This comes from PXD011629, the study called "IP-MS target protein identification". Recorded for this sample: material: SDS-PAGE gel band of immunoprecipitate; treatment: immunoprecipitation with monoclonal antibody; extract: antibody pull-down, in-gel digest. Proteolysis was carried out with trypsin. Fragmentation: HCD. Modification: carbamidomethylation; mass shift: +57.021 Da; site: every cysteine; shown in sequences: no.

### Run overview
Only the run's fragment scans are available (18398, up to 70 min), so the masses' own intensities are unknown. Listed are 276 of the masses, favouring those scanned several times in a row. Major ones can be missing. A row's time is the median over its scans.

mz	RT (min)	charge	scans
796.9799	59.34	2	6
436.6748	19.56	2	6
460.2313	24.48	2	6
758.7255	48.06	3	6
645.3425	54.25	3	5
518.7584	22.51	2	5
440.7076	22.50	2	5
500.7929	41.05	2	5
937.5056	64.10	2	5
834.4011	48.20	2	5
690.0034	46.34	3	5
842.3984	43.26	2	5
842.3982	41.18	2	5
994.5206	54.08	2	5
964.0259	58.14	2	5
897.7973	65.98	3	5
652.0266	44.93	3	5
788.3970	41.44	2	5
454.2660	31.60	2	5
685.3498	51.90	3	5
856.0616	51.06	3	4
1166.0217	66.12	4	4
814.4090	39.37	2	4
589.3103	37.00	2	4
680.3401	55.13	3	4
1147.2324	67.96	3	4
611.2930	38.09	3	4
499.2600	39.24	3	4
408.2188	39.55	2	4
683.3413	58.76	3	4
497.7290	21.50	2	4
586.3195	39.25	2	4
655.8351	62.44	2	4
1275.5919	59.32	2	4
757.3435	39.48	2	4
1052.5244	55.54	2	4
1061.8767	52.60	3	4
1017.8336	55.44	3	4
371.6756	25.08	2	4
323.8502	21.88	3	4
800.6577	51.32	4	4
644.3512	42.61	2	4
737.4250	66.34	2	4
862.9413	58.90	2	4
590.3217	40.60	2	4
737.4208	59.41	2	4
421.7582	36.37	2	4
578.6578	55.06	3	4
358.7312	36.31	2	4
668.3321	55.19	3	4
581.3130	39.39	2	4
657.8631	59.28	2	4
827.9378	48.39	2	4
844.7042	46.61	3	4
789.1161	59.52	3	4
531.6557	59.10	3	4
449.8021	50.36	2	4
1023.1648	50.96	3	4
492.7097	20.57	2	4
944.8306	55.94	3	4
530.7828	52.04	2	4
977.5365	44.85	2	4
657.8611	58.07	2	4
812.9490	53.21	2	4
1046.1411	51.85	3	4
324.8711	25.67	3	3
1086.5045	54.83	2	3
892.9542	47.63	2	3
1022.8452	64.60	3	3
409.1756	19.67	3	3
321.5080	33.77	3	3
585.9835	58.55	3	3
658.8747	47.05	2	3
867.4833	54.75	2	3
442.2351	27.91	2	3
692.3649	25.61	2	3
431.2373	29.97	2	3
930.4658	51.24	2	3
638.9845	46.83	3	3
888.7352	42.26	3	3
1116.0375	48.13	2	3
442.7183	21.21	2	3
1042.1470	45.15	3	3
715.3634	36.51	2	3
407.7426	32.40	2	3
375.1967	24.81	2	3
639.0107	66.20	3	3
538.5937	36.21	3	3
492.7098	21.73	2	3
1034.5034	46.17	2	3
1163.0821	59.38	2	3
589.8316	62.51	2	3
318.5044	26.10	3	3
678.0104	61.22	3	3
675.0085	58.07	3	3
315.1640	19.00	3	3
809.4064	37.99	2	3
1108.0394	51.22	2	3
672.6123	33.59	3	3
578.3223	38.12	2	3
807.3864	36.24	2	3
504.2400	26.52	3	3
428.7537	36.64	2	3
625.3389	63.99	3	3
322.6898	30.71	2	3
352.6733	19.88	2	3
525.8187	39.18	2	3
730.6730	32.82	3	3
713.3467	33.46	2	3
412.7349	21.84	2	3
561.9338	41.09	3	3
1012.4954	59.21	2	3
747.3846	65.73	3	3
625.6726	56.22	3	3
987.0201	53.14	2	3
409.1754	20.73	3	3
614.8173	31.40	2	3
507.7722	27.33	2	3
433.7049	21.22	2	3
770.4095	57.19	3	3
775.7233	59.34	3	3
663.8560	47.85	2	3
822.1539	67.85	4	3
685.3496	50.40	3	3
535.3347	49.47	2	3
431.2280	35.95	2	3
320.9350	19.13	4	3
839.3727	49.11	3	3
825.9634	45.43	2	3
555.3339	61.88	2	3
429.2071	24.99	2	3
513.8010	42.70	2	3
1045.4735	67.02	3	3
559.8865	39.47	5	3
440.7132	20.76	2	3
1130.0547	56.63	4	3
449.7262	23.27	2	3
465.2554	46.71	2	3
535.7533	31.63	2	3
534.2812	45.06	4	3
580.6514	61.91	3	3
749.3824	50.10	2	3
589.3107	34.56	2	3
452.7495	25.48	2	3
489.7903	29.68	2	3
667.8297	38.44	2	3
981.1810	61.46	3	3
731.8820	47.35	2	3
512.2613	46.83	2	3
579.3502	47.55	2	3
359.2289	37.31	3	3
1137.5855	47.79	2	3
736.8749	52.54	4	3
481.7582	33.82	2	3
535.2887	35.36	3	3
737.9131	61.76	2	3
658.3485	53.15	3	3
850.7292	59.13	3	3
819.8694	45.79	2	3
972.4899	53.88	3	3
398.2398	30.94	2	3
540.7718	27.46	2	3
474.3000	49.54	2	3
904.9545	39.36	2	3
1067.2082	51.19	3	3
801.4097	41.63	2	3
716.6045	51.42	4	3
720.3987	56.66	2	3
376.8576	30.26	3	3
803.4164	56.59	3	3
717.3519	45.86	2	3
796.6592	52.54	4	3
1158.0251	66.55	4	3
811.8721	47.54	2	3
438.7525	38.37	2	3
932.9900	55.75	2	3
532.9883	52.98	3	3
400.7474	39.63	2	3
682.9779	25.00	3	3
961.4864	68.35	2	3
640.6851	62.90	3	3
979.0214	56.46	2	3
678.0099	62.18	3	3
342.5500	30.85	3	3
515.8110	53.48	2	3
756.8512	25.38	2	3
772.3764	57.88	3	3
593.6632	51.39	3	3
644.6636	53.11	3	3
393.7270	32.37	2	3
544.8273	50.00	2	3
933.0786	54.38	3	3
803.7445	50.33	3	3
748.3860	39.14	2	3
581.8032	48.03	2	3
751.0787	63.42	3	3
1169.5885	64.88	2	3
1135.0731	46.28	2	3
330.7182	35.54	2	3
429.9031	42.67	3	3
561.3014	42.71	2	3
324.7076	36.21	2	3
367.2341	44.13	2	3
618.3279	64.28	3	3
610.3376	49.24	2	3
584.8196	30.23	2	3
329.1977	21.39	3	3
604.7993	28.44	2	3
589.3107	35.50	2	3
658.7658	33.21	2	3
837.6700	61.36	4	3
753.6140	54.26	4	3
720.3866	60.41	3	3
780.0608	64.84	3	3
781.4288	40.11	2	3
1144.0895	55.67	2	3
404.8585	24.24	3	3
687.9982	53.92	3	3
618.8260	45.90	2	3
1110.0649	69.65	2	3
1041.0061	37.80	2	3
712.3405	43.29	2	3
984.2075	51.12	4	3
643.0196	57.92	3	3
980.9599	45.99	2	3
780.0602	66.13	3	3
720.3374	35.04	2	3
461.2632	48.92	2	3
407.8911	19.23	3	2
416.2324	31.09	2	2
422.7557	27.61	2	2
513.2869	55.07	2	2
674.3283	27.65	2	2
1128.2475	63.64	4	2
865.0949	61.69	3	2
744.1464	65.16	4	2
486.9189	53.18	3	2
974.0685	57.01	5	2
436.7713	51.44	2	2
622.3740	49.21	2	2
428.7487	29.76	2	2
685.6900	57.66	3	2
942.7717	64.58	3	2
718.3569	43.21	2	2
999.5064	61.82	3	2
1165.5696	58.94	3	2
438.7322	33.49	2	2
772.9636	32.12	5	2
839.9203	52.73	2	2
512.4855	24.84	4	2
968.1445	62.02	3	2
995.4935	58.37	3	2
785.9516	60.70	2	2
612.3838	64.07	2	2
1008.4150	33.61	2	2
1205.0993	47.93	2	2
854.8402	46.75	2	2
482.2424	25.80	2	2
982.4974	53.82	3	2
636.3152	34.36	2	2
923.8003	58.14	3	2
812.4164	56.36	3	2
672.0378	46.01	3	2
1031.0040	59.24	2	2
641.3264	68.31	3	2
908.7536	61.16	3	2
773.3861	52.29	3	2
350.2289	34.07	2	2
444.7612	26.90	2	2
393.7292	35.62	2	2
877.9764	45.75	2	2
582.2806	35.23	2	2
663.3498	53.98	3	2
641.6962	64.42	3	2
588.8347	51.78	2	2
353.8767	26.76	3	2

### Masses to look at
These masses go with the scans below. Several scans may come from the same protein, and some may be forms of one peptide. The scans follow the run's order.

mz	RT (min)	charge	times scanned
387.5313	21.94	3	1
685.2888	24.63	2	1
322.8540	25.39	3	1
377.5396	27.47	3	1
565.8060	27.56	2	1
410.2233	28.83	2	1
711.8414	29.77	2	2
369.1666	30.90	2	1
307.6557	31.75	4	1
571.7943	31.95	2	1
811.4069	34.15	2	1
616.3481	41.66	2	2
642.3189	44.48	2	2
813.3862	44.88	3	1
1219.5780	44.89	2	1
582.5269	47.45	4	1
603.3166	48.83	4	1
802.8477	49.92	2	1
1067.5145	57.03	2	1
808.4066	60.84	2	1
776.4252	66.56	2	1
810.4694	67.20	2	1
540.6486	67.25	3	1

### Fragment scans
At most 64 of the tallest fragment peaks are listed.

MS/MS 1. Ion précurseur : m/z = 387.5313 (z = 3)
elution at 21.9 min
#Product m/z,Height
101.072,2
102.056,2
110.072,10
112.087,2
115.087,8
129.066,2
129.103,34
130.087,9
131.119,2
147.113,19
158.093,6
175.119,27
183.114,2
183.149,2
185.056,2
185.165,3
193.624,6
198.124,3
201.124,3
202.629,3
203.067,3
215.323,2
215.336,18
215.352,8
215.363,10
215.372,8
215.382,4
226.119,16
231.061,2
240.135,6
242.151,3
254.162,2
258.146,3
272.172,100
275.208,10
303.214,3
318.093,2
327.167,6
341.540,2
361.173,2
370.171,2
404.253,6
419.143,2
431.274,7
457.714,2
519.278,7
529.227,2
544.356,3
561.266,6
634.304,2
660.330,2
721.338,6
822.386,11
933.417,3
What each peak is:
147.113	y1+
275.208	y2+
404.253	y3+
202.629	y3++
519.278	y4+
634.304	y5+
721.338	y6+
361.173	y6++
822.386	y7+
129.103	y1-H2O+
130.087	y1-NH3+
193.624	y3-H2O++
933.417	y8-NH3+
183.149	a2+
318.093	int. SDD
327.167	int. PQT
419.143	int. TSDD
529.227	int. PQTSD
101.072	Q immonium
102.056	E immonium
Proposed sequence: LPQTSDDEKK
Est. probability: 0.99

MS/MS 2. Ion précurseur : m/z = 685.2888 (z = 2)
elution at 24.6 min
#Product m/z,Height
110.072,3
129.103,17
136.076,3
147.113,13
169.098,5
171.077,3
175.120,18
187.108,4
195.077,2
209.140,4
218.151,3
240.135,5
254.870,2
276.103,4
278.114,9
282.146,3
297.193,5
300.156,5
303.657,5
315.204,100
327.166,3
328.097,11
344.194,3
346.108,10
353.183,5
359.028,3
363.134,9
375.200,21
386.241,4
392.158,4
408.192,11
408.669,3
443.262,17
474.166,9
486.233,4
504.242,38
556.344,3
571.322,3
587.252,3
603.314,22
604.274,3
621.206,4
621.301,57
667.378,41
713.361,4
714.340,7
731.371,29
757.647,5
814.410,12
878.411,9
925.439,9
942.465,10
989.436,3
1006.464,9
What each peak is:
175.120	y1+
375.200	y3+
504.242	y4+
603.314	y5+
731.371	y6+
878.411	y7+
1006.464	y8+
486.233	y4-H2O+
713.361	y6-H2O+
714.340	y6-NH3+
814.410	y7-CH4SO+
942.465	y8-CH4SO+
989.436	y8-NH3+
346.108	b3-H2O+
474.166	b4-H2O+
621.206	b5-H2O+
282.146	int. VEA-H2O
300.156	int. VEA
363.134	int. SM(+15.99)Q
Proposed sequence: ESM(+15.99)QM(+15.99)QVEAER
Est. probability: 0.99

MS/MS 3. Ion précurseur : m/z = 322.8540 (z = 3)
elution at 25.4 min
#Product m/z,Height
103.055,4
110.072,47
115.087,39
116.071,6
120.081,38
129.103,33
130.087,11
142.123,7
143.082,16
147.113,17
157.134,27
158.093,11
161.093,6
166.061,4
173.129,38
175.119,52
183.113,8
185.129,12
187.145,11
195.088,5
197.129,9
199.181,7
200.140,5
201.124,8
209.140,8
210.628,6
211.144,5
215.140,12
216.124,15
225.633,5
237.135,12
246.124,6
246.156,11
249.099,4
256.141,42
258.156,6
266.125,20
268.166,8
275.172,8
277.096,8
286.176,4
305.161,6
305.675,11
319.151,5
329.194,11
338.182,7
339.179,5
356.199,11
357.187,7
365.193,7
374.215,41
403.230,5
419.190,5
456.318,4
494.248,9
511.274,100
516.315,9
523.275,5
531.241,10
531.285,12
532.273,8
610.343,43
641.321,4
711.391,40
What each peak is:
175.119	y1+
246.156	y2+
374.215	y3+
511.274	y4+
256.141	y4++
610.343	y5+
305.675	y5++
711.391	y6+
356.199	y6++
143.082	b2+
158.093	y1-NH3+
357.187	y3-NH3+
494.248	y4-NH3+
115.087	a2+
157.134	int. AL-CO
173.129	int. TV-CO
183.113	int. TV-H2O
185.129	int. AL
187.145	int. LT-CO
197.129	int. LT-H2O
201.124	int. TV
209.140	int. VH-CO
215.140	int. LT
237.135	int. VH
266.125	int. HQ
268.166	int. ALT-H2O
286.176	int. ALT
338.182	int. TVH
365.193	int. VHQ
110.072	H immonium
Proposed sequence: AALTVHQAR
Est. probability: 0.99

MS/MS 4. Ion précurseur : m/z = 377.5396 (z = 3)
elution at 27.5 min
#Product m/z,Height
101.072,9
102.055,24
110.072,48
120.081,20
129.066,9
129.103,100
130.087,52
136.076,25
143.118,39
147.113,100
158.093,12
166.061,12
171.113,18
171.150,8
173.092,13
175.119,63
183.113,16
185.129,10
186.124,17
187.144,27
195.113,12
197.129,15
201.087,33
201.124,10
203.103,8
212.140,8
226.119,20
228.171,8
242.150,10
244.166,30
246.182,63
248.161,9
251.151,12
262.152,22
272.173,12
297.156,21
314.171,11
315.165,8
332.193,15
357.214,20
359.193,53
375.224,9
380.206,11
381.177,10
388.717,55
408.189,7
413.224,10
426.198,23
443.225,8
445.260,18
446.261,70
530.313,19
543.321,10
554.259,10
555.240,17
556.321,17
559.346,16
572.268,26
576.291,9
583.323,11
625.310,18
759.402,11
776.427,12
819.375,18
What each peak is:
147.113	y1+
246.182	y2+
375.224	y3+
446.261	y4+
559.346	y5+
186.124	b2+
315.165	b3+
443.225	b4+
572.268	b5+
129.103	y1-H2O+
130.087	y1-NH3+
228.171	y2-H2O+
357.214	y3-H2O+
297.156	b3-H2O+
426.198	b4-NH3+
554.259	b5-H2O+
555.240	b5-NH3+
314.171	int. ELA
101.072	Q immonium
102.055	E immonium
Proposed sequence: KGEQELAEVK
Est. probability: 0.99

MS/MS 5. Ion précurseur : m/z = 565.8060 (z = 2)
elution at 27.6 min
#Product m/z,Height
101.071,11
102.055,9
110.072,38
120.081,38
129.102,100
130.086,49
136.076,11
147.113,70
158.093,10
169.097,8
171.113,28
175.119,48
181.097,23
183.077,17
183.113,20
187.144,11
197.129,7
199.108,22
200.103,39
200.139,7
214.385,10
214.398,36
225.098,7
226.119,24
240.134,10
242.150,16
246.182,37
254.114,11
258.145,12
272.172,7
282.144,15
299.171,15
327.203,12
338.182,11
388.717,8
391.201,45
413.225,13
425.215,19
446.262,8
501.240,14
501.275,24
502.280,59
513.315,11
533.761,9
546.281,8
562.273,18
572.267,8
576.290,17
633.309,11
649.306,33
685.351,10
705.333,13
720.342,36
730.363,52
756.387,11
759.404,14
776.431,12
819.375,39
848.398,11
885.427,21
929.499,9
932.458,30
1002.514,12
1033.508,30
Same neutral mass as scan 4, at another charge and at about the same time. Recurring here: scan 4's b5+, y1+, y2+ and y4+.
What each peak is:
147.113	y1+
246.182	y2+
446.262	y4+
1002.514	y9+
572.267	b5+
685.351	b6+
756.387	b7+
885.427	b8+
129.102	y1-H2O+
130.086	y1-NH3+
169.097	b2-NH3+
425.215	b4-H2O+
101.071	Q immonium
102.055	E immonium
Proposed sequence: KGEQELAEVK
Est. probability: 0.99

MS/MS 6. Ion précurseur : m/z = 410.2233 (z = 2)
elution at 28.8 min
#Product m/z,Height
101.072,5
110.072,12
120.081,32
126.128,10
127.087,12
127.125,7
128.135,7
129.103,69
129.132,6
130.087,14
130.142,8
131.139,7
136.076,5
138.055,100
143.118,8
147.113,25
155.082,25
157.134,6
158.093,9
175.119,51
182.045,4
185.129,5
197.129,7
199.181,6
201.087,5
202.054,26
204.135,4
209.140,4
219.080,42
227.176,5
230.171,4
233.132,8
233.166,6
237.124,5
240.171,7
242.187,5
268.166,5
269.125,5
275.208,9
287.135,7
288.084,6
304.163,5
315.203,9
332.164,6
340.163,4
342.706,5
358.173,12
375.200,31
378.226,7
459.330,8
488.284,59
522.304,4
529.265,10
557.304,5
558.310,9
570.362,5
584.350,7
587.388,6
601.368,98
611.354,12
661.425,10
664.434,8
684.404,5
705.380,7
What each peak is:
175.119	y1+
304.163	y2+
375.200	y3+
488.284	y4+
601.368	y5+
219.080	b2+
332.164	b3+
158.093	y1-NH3+
287.135	y2-NH3+
358.173	y3-NH3+
684.404	y6-CH4SO+
155.082	b2-CH4SO+
268.166	b3-CH4SO+
378.226	parent-CH4SO++
Proposed sequence: AM(+15.99)IIAER
Est. probability: 0.85
Competing matches: other, probability 0.15

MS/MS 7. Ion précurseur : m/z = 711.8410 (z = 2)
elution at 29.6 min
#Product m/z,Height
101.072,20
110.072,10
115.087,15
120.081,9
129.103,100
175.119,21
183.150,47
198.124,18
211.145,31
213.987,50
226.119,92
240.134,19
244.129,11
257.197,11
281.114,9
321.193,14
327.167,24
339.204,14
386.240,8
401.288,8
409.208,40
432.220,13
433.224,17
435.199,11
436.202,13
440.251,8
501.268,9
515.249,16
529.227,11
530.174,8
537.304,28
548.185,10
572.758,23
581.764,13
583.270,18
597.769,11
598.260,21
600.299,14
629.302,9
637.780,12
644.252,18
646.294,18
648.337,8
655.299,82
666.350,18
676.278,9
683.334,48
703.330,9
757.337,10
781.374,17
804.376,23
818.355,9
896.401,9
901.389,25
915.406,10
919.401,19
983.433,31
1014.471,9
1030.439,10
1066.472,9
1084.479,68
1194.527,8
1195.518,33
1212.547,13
Compared with scan 1, this peptide measures about 262.10 Da heavier. Moved by the same mass: that scan's y1+ to 409.208 (y3+ here), y2+ to 537.304 (y4+ here), y3+ to 666.350 (y5+ here), y4+ to 781.374 (y6+ here), y5+ to 896.401 (y7+ here).
What each peak is:
281.114	y2+
409.208	y3+
537.304	y4+
666.350	y5+
781.374	y6+
896.401	y7+
983.433	y8+
1084.479	y9+
1212.547	y10+
655.299	y11++
211.145	b2+
339.204	b3+
440.251	b4+
757.337	b7+
1014.471	b9+
629.302	b11++
648.337	y5-H2O+
1066.472	y9-H2O+
1194.527	y10-H2O+
1195.518	y10-NH3+
597.769	y10-H2O++
598.260	y10-NH3++
646.294	y11-H2O++
321.193	b3-H2O+
183.150	a2+
703.330	parent-NH3++
198.124	int. PQ-CO
226.119	int. PQ
244.129	int. KD
257.197	int. KK
327.167	int. PQT
386.240	int. EKK
501.268	int. DEKK
529.227	int. PQTSD
644.252	int. PQTSDD
101.072	Q immonium
120.081	F immonium
Proposed sequence: LPQTSDDEKKDF
Est. probability: 0.99

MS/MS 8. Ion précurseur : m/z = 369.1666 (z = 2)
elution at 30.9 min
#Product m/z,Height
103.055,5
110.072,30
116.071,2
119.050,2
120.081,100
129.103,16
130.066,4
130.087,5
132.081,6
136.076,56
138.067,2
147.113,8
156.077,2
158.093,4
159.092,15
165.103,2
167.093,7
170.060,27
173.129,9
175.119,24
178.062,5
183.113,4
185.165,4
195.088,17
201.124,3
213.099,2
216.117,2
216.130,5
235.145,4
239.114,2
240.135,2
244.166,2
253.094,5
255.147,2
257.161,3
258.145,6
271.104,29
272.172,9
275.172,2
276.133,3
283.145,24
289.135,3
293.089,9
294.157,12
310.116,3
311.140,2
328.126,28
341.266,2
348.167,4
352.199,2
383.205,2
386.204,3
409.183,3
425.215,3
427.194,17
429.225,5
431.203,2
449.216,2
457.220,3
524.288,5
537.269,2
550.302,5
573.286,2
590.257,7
What each peak is: none
Proposed sequence: unidentified

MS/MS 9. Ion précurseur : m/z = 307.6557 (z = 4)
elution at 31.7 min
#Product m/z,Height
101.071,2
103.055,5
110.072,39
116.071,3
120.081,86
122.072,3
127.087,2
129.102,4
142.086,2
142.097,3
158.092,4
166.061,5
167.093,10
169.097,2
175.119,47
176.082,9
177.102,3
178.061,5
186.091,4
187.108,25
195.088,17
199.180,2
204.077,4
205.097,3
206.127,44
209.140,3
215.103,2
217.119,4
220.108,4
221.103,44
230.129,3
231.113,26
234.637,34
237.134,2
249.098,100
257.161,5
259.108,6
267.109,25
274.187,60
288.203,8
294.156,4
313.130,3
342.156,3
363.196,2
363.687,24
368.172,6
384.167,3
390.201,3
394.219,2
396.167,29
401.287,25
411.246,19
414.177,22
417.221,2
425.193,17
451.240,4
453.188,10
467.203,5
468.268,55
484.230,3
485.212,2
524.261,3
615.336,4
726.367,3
What each peak is:
175.119	y1+
274.187	y2+
411.246	y3+
206.127	y3++
468.268	y4+
234.637	y4++
615.336	y5+
267.109	b2+
414.177	b3+
485.212	b4+
158.092	y1-NH3+
257.161	y2-NH3+
394.219	y3-NH3+
451.240	y4-NH3+
726.367	y6-NH3+
363.687	y6-NH3++
249.098	b2-H2O+
396.167	b3-H2O+
467.203	b4-H2O+
167.093	int. GH-CO
177.102	int. FG-CO
195.088	int. GH
205.097	int. FG
209.140	int. HV-CO
237.134	int. HV
294.156	int. GHV
342.156	int. FGH
484.230	int. HFAQ
101.071	Q immonium
110.072	H immonium
120.081	F immonium
Proposed sequence: EHFAQFGHVR
Est. probability: 0.99

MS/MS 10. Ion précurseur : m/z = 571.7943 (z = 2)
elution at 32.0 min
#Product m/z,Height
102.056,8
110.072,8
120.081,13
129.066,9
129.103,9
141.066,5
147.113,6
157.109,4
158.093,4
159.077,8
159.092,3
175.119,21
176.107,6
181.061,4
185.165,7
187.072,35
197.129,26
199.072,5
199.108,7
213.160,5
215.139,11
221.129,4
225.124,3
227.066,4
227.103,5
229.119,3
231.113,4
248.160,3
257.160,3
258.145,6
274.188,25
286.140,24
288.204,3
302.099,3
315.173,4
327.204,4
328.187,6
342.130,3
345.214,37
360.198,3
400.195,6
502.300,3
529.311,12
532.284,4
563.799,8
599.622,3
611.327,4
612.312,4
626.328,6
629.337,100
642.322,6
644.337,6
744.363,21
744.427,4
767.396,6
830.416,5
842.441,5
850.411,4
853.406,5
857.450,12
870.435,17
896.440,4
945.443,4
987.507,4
What each peak is:
175.119	y1+
360.198	y3+
532.284	y5+
629.337	y6+
315.173	y6++
744.363	y7+
857.450	y8+
187.072	b2+
286.140	b3+
157.109	y1-H2O+
158.093	y1-NH3+
611.327	y6-H2O+
612.312	y6-NH3+
159.077	a2+
258.145	a3+
185.165	int. VL-CO
199.108	int. PT
213.160	int. VL
229.119	int. EV
328.187	int. VLD
102.056	E immonium
Proposed sequence: GEVLDPTAANR
Est. probability: 0.99
Likely interfering peptide: RQDLEVEVR (2+), giving y2+ 274.188, b3+ 400.195, y4+ 502.300, b5+ 642.322, y6+ 744.427, b7+ 870.435, y8+ 987.507

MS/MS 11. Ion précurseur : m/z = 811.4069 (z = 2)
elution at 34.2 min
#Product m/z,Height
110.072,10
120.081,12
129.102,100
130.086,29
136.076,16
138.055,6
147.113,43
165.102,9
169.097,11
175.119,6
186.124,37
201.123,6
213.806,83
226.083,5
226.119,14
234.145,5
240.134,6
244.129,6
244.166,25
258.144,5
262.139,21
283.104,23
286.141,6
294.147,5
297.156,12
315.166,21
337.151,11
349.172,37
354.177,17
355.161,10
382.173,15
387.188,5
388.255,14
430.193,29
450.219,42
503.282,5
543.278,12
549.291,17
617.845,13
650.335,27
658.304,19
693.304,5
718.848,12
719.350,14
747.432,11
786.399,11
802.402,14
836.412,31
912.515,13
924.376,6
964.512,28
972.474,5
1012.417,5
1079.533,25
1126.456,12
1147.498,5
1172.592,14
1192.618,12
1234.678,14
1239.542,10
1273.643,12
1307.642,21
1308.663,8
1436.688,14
What each peak is:
147.113	y1+
262.139	y2+
349.172	y3+
450.219	y4+
549.291	y5+
650.335	y6+
836.412	y7+
964.512	y8+
1079.533	y9+
1192.618	y10+
1307.642	y11+
1436.688	y12+
718.848	y12++
186.124	b2+
315.166	b3+
430.193	b4+
543.278	b5+
658.304	b6+
786.399	b7+
972.474	b8+
1172.592	b10+
1273.643	b11+
129.102	y1-H2O+
130.086	y1-NH3+
244.129	y2-H2O+
169.097	b2-NH3+
297.156	b3-H2O+
802.402	parent-H2O++
201.123	int. TV
240.134	int. KE-H2O
258.144	int. KE
719.350	y12++ isotope
Proposed sequence: GKEDLDKWTVTSDK
Est. probability: 0.99

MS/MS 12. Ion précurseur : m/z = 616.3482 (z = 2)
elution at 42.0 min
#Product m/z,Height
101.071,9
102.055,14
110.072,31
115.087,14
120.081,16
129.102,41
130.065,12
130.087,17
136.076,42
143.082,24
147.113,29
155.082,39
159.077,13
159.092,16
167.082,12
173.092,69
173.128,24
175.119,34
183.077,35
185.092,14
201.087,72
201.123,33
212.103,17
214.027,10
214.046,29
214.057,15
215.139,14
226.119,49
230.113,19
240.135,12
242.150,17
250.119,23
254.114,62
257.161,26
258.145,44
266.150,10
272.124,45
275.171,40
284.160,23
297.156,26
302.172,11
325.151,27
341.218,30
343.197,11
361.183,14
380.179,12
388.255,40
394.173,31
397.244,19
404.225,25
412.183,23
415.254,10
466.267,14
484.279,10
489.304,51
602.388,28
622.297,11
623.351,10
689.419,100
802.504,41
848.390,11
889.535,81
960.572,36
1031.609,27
What each peak is:
147.113	y1+
275.171	y2+
388.255	y3+
489.304	y4+
602.388	y5+
689.419	y6+
802.504	y7+
889.535	y8+
960.572	y9+
1031.609	y10+
201.087	b2+
272.124	b3+
129.102	y1-H2O+
130.087	y1-NH3+
257.161	y2-H2O+
258.145	y2-NH3+
183.077	b2-H2O+
254.114	b3-H2O+
325.151	b4-H2O+
412.183	b5-H2O+
102.055	a1+
173.092	a2+
115.087	int. AA-CO
143.082	int. AA
159.077	int. AS
173.128	int. SL-CO
201.123	int. SL
212.103	int. AAS-H2O
215.139	int. LT
230.113	int. AAS
242.150	int. LQ
284.160	int. SLT-H2O
302.172	int. SLT
343.197	int. TLQ
415.254	int. LSLT
101.071	Q immonium
Proposed sequence: EAAASLSLTLQK
Est. probability: 0.99

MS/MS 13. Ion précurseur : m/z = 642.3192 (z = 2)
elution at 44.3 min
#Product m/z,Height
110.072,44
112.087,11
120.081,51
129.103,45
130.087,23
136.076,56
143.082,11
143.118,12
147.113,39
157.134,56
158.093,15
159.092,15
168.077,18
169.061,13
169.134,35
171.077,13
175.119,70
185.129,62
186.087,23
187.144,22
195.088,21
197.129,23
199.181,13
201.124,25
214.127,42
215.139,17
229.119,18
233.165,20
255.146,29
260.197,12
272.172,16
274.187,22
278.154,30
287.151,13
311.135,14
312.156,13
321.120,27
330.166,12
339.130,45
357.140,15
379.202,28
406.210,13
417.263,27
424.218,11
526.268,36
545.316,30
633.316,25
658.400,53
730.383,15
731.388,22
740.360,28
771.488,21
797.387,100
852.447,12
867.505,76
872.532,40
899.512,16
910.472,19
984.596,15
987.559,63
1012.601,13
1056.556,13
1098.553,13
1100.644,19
What each peak is:
147.113	y1+
278.154	y2+
379.202	y3+
526.268	y4+
740.360	y6+
797.387	y7+
910.472	y8+
1098.553	y10+
186.087	b2+
129.103	y1-H2O+
130.087	y1-NH3+
168.077	b2-H2O+
169.061	b2-NH3+
357.140	b4-NH3+
158.093	a2+
633.316	parent-H2O++
120.081	F immonium
Proposed sequence: QGSTIGVDFTMK
Est. probability: 0.99

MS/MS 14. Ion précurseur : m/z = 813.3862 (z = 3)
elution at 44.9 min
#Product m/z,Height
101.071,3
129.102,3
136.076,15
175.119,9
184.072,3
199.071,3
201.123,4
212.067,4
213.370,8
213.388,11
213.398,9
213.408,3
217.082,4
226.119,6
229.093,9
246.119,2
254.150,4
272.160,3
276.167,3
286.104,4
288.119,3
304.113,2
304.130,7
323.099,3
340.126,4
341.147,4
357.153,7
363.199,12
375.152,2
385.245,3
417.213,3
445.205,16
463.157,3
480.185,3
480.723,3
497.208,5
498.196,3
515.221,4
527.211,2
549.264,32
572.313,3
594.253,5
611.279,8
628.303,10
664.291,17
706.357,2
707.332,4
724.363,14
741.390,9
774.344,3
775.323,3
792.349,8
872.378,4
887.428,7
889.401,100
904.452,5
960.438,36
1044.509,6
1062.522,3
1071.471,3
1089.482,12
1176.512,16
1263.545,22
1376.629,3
What each peak is:
175.119	y1+
276.167	y2+
363.199	y3+
549.264	y5+
664.291	y6+
792.349	y7+
889.401	y8+
445.205	y8++
960.438	y9+
480.723	y9++
1089.482	y10+
1176.512	y11+
1263.545	y12+
1376.629	y13+
229.093	b2+
357.153	b3+
515.221	b5+
628.303	b6+
741.390	b7+
904.452	b8+
1062.522	b10+
774.344	y7-H2O+
775.323	y7-NH3+
872.378	y8-NH3+
1071.471	y10-H2O+
212.067	b2-NH3+
340.126	b3-NH3+
497.208	b5-H2O+
498.196	b5-NH3+
611.279	b6-NH3+
724.363	b7-NH3+
887.428	b8-NH3+
1044.509	b10-H2O+
199.071	int. SE-H2O
201.123	int. LS
217.082	int. SE
226.119	int. PQ
254.150	int. SAL-H2O
272.160	int. SAL
286.104	int. SSE-H2O
288.119	int. SEA
304.113	int. SSE
341.147	int. PQD
375.152	int. SSEA
385.245	int. SALL
527.211	int. PQDGE
101.071	Q immonium
136.076	Y immonium
Proposed sequence: NNQSALLYGTLSSEAPQDGESTR
Est. probability: 0.99

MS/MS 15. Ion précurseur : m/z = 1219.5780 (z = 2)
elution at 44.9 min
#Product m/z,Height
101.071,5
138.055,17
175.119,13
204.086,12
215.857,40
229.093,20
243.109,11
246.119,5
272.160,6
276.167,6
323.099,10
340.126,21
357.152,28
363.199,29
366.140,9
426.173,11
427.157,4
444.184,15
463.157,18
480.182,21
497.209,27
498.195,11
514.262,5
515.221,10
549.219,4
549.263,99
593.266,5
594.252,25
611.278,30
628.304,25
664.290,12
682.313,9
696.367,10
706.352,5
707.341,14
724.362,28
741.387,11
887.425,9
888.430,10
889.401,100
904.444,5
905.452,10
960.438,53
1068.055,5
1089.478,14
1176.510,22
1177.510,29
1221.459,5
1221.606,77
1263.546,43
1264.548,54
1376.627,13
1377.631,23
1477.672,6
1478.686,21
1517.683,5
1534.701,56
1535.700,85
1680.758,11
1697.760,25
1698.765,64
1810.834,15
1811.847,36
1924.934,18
The same neutral mass as scan 14, in a different charge state and at about the same time. Recurring here: scan 14's y5+, y6+, y8+, y9+, y10+, y11+, y12+ and y13+.
What each peak is:
175.119	y1+
276.167	y2+
363.199	y3+
549.263	y5+
664.290	y6+
889.401	y8+
960.438	y9+
1089.478	y10+
1176.510	y11+
1263.546	y12+
1376.627	y13+
1477.672	y14+
1534.701	y15+
1697.760	y16+
1810.834	y17+
229.093	b2+
357.152	b3+
444.184	b4+
515.221	b5+
628.304	b6+
741.387	b7+
904.444	b8+
1517.683	y15-NH3+
340.126	b3-NH3+
426.173	b4-H2O+
427.157	b4-NH3+
497.209	b5-H2O+
498.195	b5-NH3+
611.278	b6-NH3+
724.362	b7-NH3+
887.425	b8-NH3+
243.109	int. NQ
272.160	int. SAL
101.071	Q immonium
888.430	b8-NH3+ isotope
1177.510	y11+ isotope
1264.548	y12+ isotope
1535.700	y15+ isotope
Proposed sequence: NNQSALLYGTLSSEAPQDGESTR
Est. probability: 0.99

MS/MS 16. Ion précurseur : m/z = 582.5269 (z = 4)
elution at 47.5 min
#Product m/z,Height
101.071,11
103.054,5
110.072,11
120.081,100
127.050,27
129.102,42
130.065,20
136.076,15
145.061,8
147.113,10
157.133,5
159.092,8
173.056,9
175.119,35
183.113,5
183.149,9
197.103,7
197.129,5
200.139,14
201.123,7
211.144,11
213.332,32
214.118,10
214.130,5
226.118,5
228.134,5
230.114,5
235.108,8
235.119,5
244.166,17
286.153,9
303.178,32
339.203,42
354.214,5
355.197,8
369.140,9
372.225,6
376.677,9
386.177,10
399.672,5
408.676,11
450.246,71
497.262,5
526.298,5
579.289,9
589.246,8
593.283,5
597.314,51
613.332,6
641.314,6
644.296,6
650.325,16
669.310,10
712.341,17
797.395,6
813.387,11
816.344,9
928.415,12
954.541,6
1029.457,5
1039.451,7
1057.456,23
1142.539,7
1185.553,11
What each peak is:
175.119	y1+
303.178	y2+
450.246	y3+
597.314	y4+
712.341	y5+
813.387	y6+
928.415	y7+
1057.456	y8+
1185.553	y9+
593.283	y9++
173.056	b2+
386.177	b4+
669.310	b6+
816.344	b7+
408.676	b7++
1029.457	b9+
1142.539	b10+
286.153	y2-NH3+
1039.451	y8-H2O+
641.314	y10-NH3++
399.672	b7-H2O++
145.061	a2+
200.139	int. NI-CO
214.118	int. VN
214.130	int. GR
228.134	int. NI
497.262	int. GRPW
101.071	Q immonium
120.081	F immonium
159.092	W immonium
Proposed sequence: GDGRPWM(+15.99)VNIKEDTDFFQR
Est. probability: 0.99

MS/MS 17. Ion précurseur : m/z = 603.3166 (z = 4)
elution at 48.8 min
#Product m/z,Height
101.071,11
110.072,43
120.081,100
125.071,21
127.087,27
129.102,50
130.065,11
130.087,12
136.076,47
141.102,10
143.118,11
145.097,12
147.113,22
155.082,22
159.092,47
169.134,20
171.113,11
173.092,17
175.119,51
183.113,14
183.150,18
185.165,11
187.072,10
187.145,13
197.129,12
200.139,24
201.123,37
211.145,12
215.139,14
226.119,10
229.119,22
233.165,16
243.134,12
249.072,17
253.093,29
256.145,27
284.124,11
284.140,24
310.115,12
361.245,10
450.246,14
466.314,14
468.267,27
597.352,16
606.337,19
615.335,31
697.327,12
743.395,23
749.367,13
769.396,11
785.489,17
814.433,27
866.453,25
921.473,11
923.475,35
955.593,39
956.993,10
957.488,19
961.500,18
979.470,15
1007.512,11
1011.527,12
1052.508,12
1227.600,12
Relative to scan 9, this peptide measures about 1182.64 Da heavier. Shared peaks include that scan's y1+, y4+ and y5+.
What each peak is:
175.119	y1+
468.267	y4+
615.335	y5+
743.395	y6+
814.433	y7+
961.500	y8+
1227.600	y10+
921.473	y16++
956.993	y17++
1007.512	y18++
211.145	b2+
183.150	a2+
101.071	Q immonium
110.072	H immonium
120.081	F immonium
159.092	W immonium
957.488	y17++ isotope
Proposed sequence: IPWTAASSQLKEHFAQFGHVR
Est. probability: 0.99

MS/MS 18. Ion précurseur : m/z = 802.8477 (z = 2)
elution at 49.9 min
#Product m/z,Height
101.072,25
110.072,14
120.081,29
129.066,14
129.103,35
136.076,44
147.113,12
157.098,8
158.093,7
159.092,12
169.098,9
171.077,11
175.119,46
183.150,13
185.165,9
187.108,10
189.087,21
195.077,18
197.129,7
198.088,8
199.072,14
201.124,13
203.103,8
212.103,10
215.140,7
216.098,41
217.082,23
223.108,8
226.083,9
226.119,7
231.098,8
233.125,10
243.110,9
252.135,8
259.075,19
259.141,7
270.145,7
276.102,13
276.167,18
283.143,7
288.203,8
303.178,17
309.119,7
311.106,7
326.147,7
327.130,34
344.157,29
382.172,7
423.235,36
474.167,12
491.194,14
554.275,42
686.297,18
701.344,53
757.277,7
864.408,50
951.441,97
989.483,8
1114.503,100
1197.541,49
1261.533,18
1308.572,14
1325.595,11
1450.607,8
What each peak is:
175.119	y1+
276.167	y2+
423.235	y3+
554.275	y4+
701.344	y5+
864.408	y6+
951.441	y7+
1114.503	y8+
1261.533	y9+
216.098	b2+
344.157	b3+
491.194	b4+
158.093	y1-NH3+
259.141	y2-NH3+
1197.541	y9-CH4SO+
1325.595	y10-CH4SO+
686.297	y10-H2O++
198.088	b2-H2O+
199.072	b2-NH3+
326.147	b3-H2O+
327.130	b3-NH3+
474.167	b4-NH3+
243.110	int. NQ
276.102	int. QM(+15.99)
311.106	int. M(+15.99)Y
101.072	Q immonium
120.081	F immonium
136.076	Y immonium
Proposed sequence: TNQM(+15.99)YSYFMFTR
Est. probability: 0.99

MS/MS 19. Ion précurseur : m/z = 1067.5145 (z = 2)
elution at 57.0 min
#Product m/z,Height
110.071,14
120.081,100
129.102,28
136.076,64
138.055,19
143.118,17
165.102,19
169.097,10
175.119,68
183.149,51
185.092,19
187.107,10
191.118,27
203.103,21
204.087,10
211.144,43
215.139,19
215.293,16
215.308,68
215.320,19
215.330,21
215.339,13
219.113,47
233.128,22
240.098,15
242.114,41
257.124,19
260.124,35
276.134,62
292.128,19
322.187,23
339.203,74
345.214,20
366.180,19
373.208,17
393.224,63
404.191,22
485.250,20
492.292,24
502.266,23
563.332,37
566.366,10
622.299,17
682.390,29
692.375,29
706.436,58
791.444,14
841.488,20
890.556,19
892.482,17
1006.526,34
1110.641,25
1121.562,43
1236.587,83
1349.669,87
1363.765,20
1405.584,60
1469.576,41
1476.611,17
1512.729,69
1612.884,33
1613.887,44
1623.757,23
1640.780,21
What each peak is:
175.119	y1+
322.187	y2+
393.224	y3+
492.292	y4+
563.332	y5+
692.375	y6+
791.444	y7+
892.482	y8+
1006.526	y9+
1121.562	y10+
1236.587	y11+
1349.669	y12+
1512.729	y13+
1640.780	y14+
219.113	b2+
366.180	b3+
622.299	b5+
1623.757	y14-NH3+
191.118	a2+
257.124	int. QQ
276.134	int. FQ
292.128	int. QY
404.191	int. FQQ
120.081	F immonium
136.076	Y immonium
Proposed sequence: AFFQQYLDDNTVEAVAFR
Est. probability: 0.99

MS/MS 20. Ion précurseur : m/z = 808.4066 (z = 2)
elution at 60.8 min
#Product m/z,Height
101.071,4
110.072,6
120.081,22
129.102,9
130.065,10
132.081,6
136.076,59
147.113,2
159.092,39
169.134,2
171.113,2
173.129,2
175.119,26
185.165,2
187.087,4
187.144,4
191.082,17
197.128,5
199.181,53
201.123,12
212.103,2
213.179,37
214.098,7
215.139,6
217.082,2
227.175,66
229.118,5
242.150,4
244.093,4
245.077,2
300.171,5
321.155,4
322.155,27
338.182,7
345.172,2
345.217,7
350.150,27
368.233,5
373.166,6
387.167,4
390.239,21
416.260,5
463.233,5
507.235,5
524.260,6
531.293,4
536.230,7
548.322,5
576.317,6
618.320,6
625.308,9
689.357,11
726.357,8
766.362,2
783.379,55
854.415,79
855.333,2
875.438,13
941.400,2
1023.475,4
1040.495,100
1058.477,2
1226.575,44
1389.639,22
What each peak is:
175.119	y1+
338.182	y2+
524.260	y3+
625.308	y4+
726.357	y5+
783.379	y6+
854.415	y7+
1040.495	y8+
1226.575	y9+
1389.639	y10+
227.175	b2+
390.239	b3+
576.317	b4+
321.155	y2-NH3+
507.235	y3-NH3+
1023.475	y8-NH3+
199.181	a2+
548.322	a4+
322.155	int. YW-CO
345.172	int. WW-CO
350.150	int. YW
373.166	int. WW
463.233	int. LYW
536.230	int. YWW
136.076	Y immonium
159.092	W immonium
Proposed sequence: LLYWWAGTTWYR
Est. probability: 0.99

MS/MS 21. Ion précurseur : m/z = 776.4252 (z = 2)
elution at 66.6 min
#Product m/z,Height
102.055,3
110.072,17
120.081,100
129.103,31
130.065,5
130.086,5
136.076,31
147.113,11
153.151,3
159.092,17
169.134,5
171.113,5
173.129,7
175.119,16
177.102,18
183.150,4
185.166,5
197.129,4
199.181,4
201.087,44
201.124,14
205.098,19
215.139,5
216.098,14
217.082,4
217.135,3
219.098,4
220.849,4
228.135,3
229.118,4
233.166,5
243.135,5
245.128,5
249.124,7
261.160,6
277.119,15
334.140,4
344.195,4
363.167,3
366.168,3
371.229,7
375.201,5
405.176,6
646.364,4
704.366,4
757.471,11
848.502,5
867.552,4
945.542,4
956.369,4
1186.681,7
What each peak is: none
Proposed sequence: unidentified

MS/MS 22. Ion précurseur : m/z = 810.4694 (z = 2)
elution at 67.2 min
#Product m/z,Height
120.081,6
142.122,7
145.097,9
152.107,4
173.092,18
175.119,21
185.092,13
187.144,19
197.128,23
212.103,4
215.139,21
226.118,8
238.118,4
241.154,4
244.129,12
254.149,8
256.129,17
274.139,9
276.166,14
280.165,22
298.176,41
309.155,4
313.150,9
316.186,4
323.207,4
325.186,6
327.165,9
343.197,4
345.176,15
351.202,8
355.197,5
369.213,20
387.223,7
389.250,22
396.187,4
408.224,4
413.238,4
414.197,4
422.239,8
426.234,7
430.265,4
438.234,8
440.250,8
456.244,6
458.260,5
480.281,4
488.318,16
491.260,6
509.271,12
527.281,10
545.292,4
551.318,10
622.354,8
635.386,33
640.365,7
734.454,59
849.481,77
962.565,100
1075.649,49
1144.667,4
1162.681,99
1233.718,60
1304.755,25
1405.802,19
What each peak is:
175.119	y1+
276.166	y2+
389.250	y3+
488.318	y4+
635.386	y5+
734.454	y6+
849.481	y7+
962.565	y8+
1075.649	y9+
1162.681	y10+
1233.718	y11+
1304.755	y12+
1405.802	y13+
215.139	b2+
316.186	b3+
387.223	b4+
458.260	b5+
545.292	b6+
1144.667	y10-H2O+
197.128	b2-H2O+
298.176	b3-H2O+
369.213	b4-H2O+
440.250	b5-H2O+
527.281	b6-H2O+
640.365	b7-H2O+
187.144	a2+
430.265	a5+
145.097	int. TA-CO
173.092	int. TA
226.118	int. TAA-H2O
244.129	int. TAA
256.129	int. TTA-H2O
274.139	int. TTA
343.197	int. AASL
345.176	int. TTAA
120.081	F immonium
Proposed sequence: LTTAASLLDVFVLTR
Est. probability: 0.99

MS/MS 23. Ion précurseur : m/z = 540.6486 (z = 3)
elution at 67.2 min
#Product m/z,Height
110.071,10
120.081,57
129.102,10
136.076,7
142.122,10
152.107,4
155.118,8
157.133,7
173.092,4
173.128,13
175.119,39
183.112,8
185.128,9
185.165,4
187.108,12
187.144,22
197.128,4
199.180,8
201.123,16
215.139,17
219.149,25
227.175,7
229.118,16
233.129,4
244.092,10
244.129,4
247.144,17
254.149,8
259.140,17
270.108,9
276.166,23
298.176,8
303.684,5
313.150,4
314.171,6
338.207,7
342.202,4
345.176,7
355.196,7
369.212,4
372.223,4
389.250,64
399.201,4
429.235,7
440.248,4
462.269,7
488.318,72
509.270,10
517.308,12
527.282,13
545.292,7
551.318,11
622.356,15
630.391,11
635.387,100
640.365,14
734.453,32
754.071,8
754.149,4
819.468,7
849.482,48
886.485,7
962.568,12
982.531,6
The same neutral mass as scan 22, in a different charge state and at about the same time. Recurring here: scan 22's y1+, y2+, y3+, y4+, y5+, y6+, y7+ and y8+.
What each peak is:
175.119	y1+
276.166	y2+
389.250	y3+
488.318	y4+
635.387	y5+
734.453	y6+
849.482	y7+
962.568	y8+
215.139	b2+
545.292	b6+
886.485	b9+
259.140	y2-NH3+
372.223	y3-NH3+
197.128	b2-H2O+
298.176	b3-H2O+
369.212	b4-H2O+
440.248	b5-H2O+
527.282	b6-H2O+
640.365	b7-H2O+
187.144	a2+
173.092	int. TA
173.128	int. SL-CO
183.112	int. SL-H2O
199.180	int. LL-CO
201.123	int. SL
219.149	int. VF-CO
227.175	int. LL
229.118	int. LD
244.129	int. TAA
247.144	int. VF
342.202	int. LLD
345.176	int. TTAA
429.235	int. SLLD
120.081	F immonium
Proposed sequence: LTTAASLLDVFVLTR
Est. probability: 0.99

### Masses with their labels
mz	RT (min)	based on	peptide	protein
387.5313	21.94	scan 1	LPQTSDDEKK	SLIRP
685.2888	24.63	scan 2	ESM(+15.99)QM(+15.99)QVEAER	STOML2
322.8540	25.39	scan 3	AALTVHQAR	RUSF1
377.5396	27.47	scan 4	KGEQELAEVK	SLC1A4
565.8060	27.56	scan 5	KGEQELAEVK	SLC1A4
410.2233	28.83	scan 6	AM(+15.99)IIAER	MRPS34
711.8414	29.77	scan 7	LPQTSDDEKKDF	SLIRP
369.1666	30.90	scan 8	unknown	-
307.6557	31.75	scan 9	EHFAQFGHVR	SLIRP
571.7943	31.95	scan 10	GEVLDPTAANR	RUSF1
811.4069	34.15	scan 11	GKEDLDKWTVTSDK	NDUFAF1
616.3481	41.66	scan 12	EAAASLSLTLQK	SUN2
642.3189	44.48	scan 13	QGSTIGVDFTMK	RAB43
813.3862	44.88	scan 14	NNQSALLYGTLSSEAPQDGESTR	NDUFAF1
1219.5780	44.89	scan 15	NNQSALLYGTLSSEAPQDGESTR	NDUFAF1
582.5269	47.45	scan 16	GDGRPWM(+15.99)VNIKEDTDFFQR	NDUFAF1
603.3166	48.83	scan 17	IPWTAASSQLKEHFAQFGHVR	SLIRP
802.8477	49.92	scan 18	TNQM(+15.99)YSYFMFTR	NDUFAF1
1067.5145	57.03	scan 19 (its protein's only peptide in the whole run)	AFFQQYLDDNTVEAVAFR	FKTN (rests on one peptide)
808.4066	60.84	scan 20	LLYWWAGTTWYR	SUN2
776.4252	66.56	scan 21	unknown	-
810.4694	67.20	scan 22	LTTAASLLDVFVLTR	SUN2
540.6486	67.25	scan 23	LTTAASLLDVFVLTR	SUN2

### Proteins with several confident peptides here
- Scans 1, 7, 9 and 17: 4 peptides of SRA stem-loop-interacting RNA-binding protein, mitochondrial (SLIRP, Q9GZT3, Homo sapiens). These scans cover residues 26-46 and 98-109 of its 109 residues.
- Scans 3 and 10: 2 peptides of RUS family member 1 (RUSF1, Q96GQ5, Homo sapiens). These scans cover residues 212-220 and 303-313 of its 468 residues.
- Scans 11, 14, 15, 16 and 18: 4 peptides of Complex I intermediate-associated protein 30, mitochondrial (NDUFAF1, Q9Y375, Homo sapiens). These scans cover residues 129-142, 157-179 and 214-244 of its 327 residues.
- Scans 12, 20, 22 and 23: 3 peptides of SUN domain-containing protein 2 (SUN2, Q9UH99, Homo sapiens). These scans cover residues 179-205 and 506-517 of its 717 residues.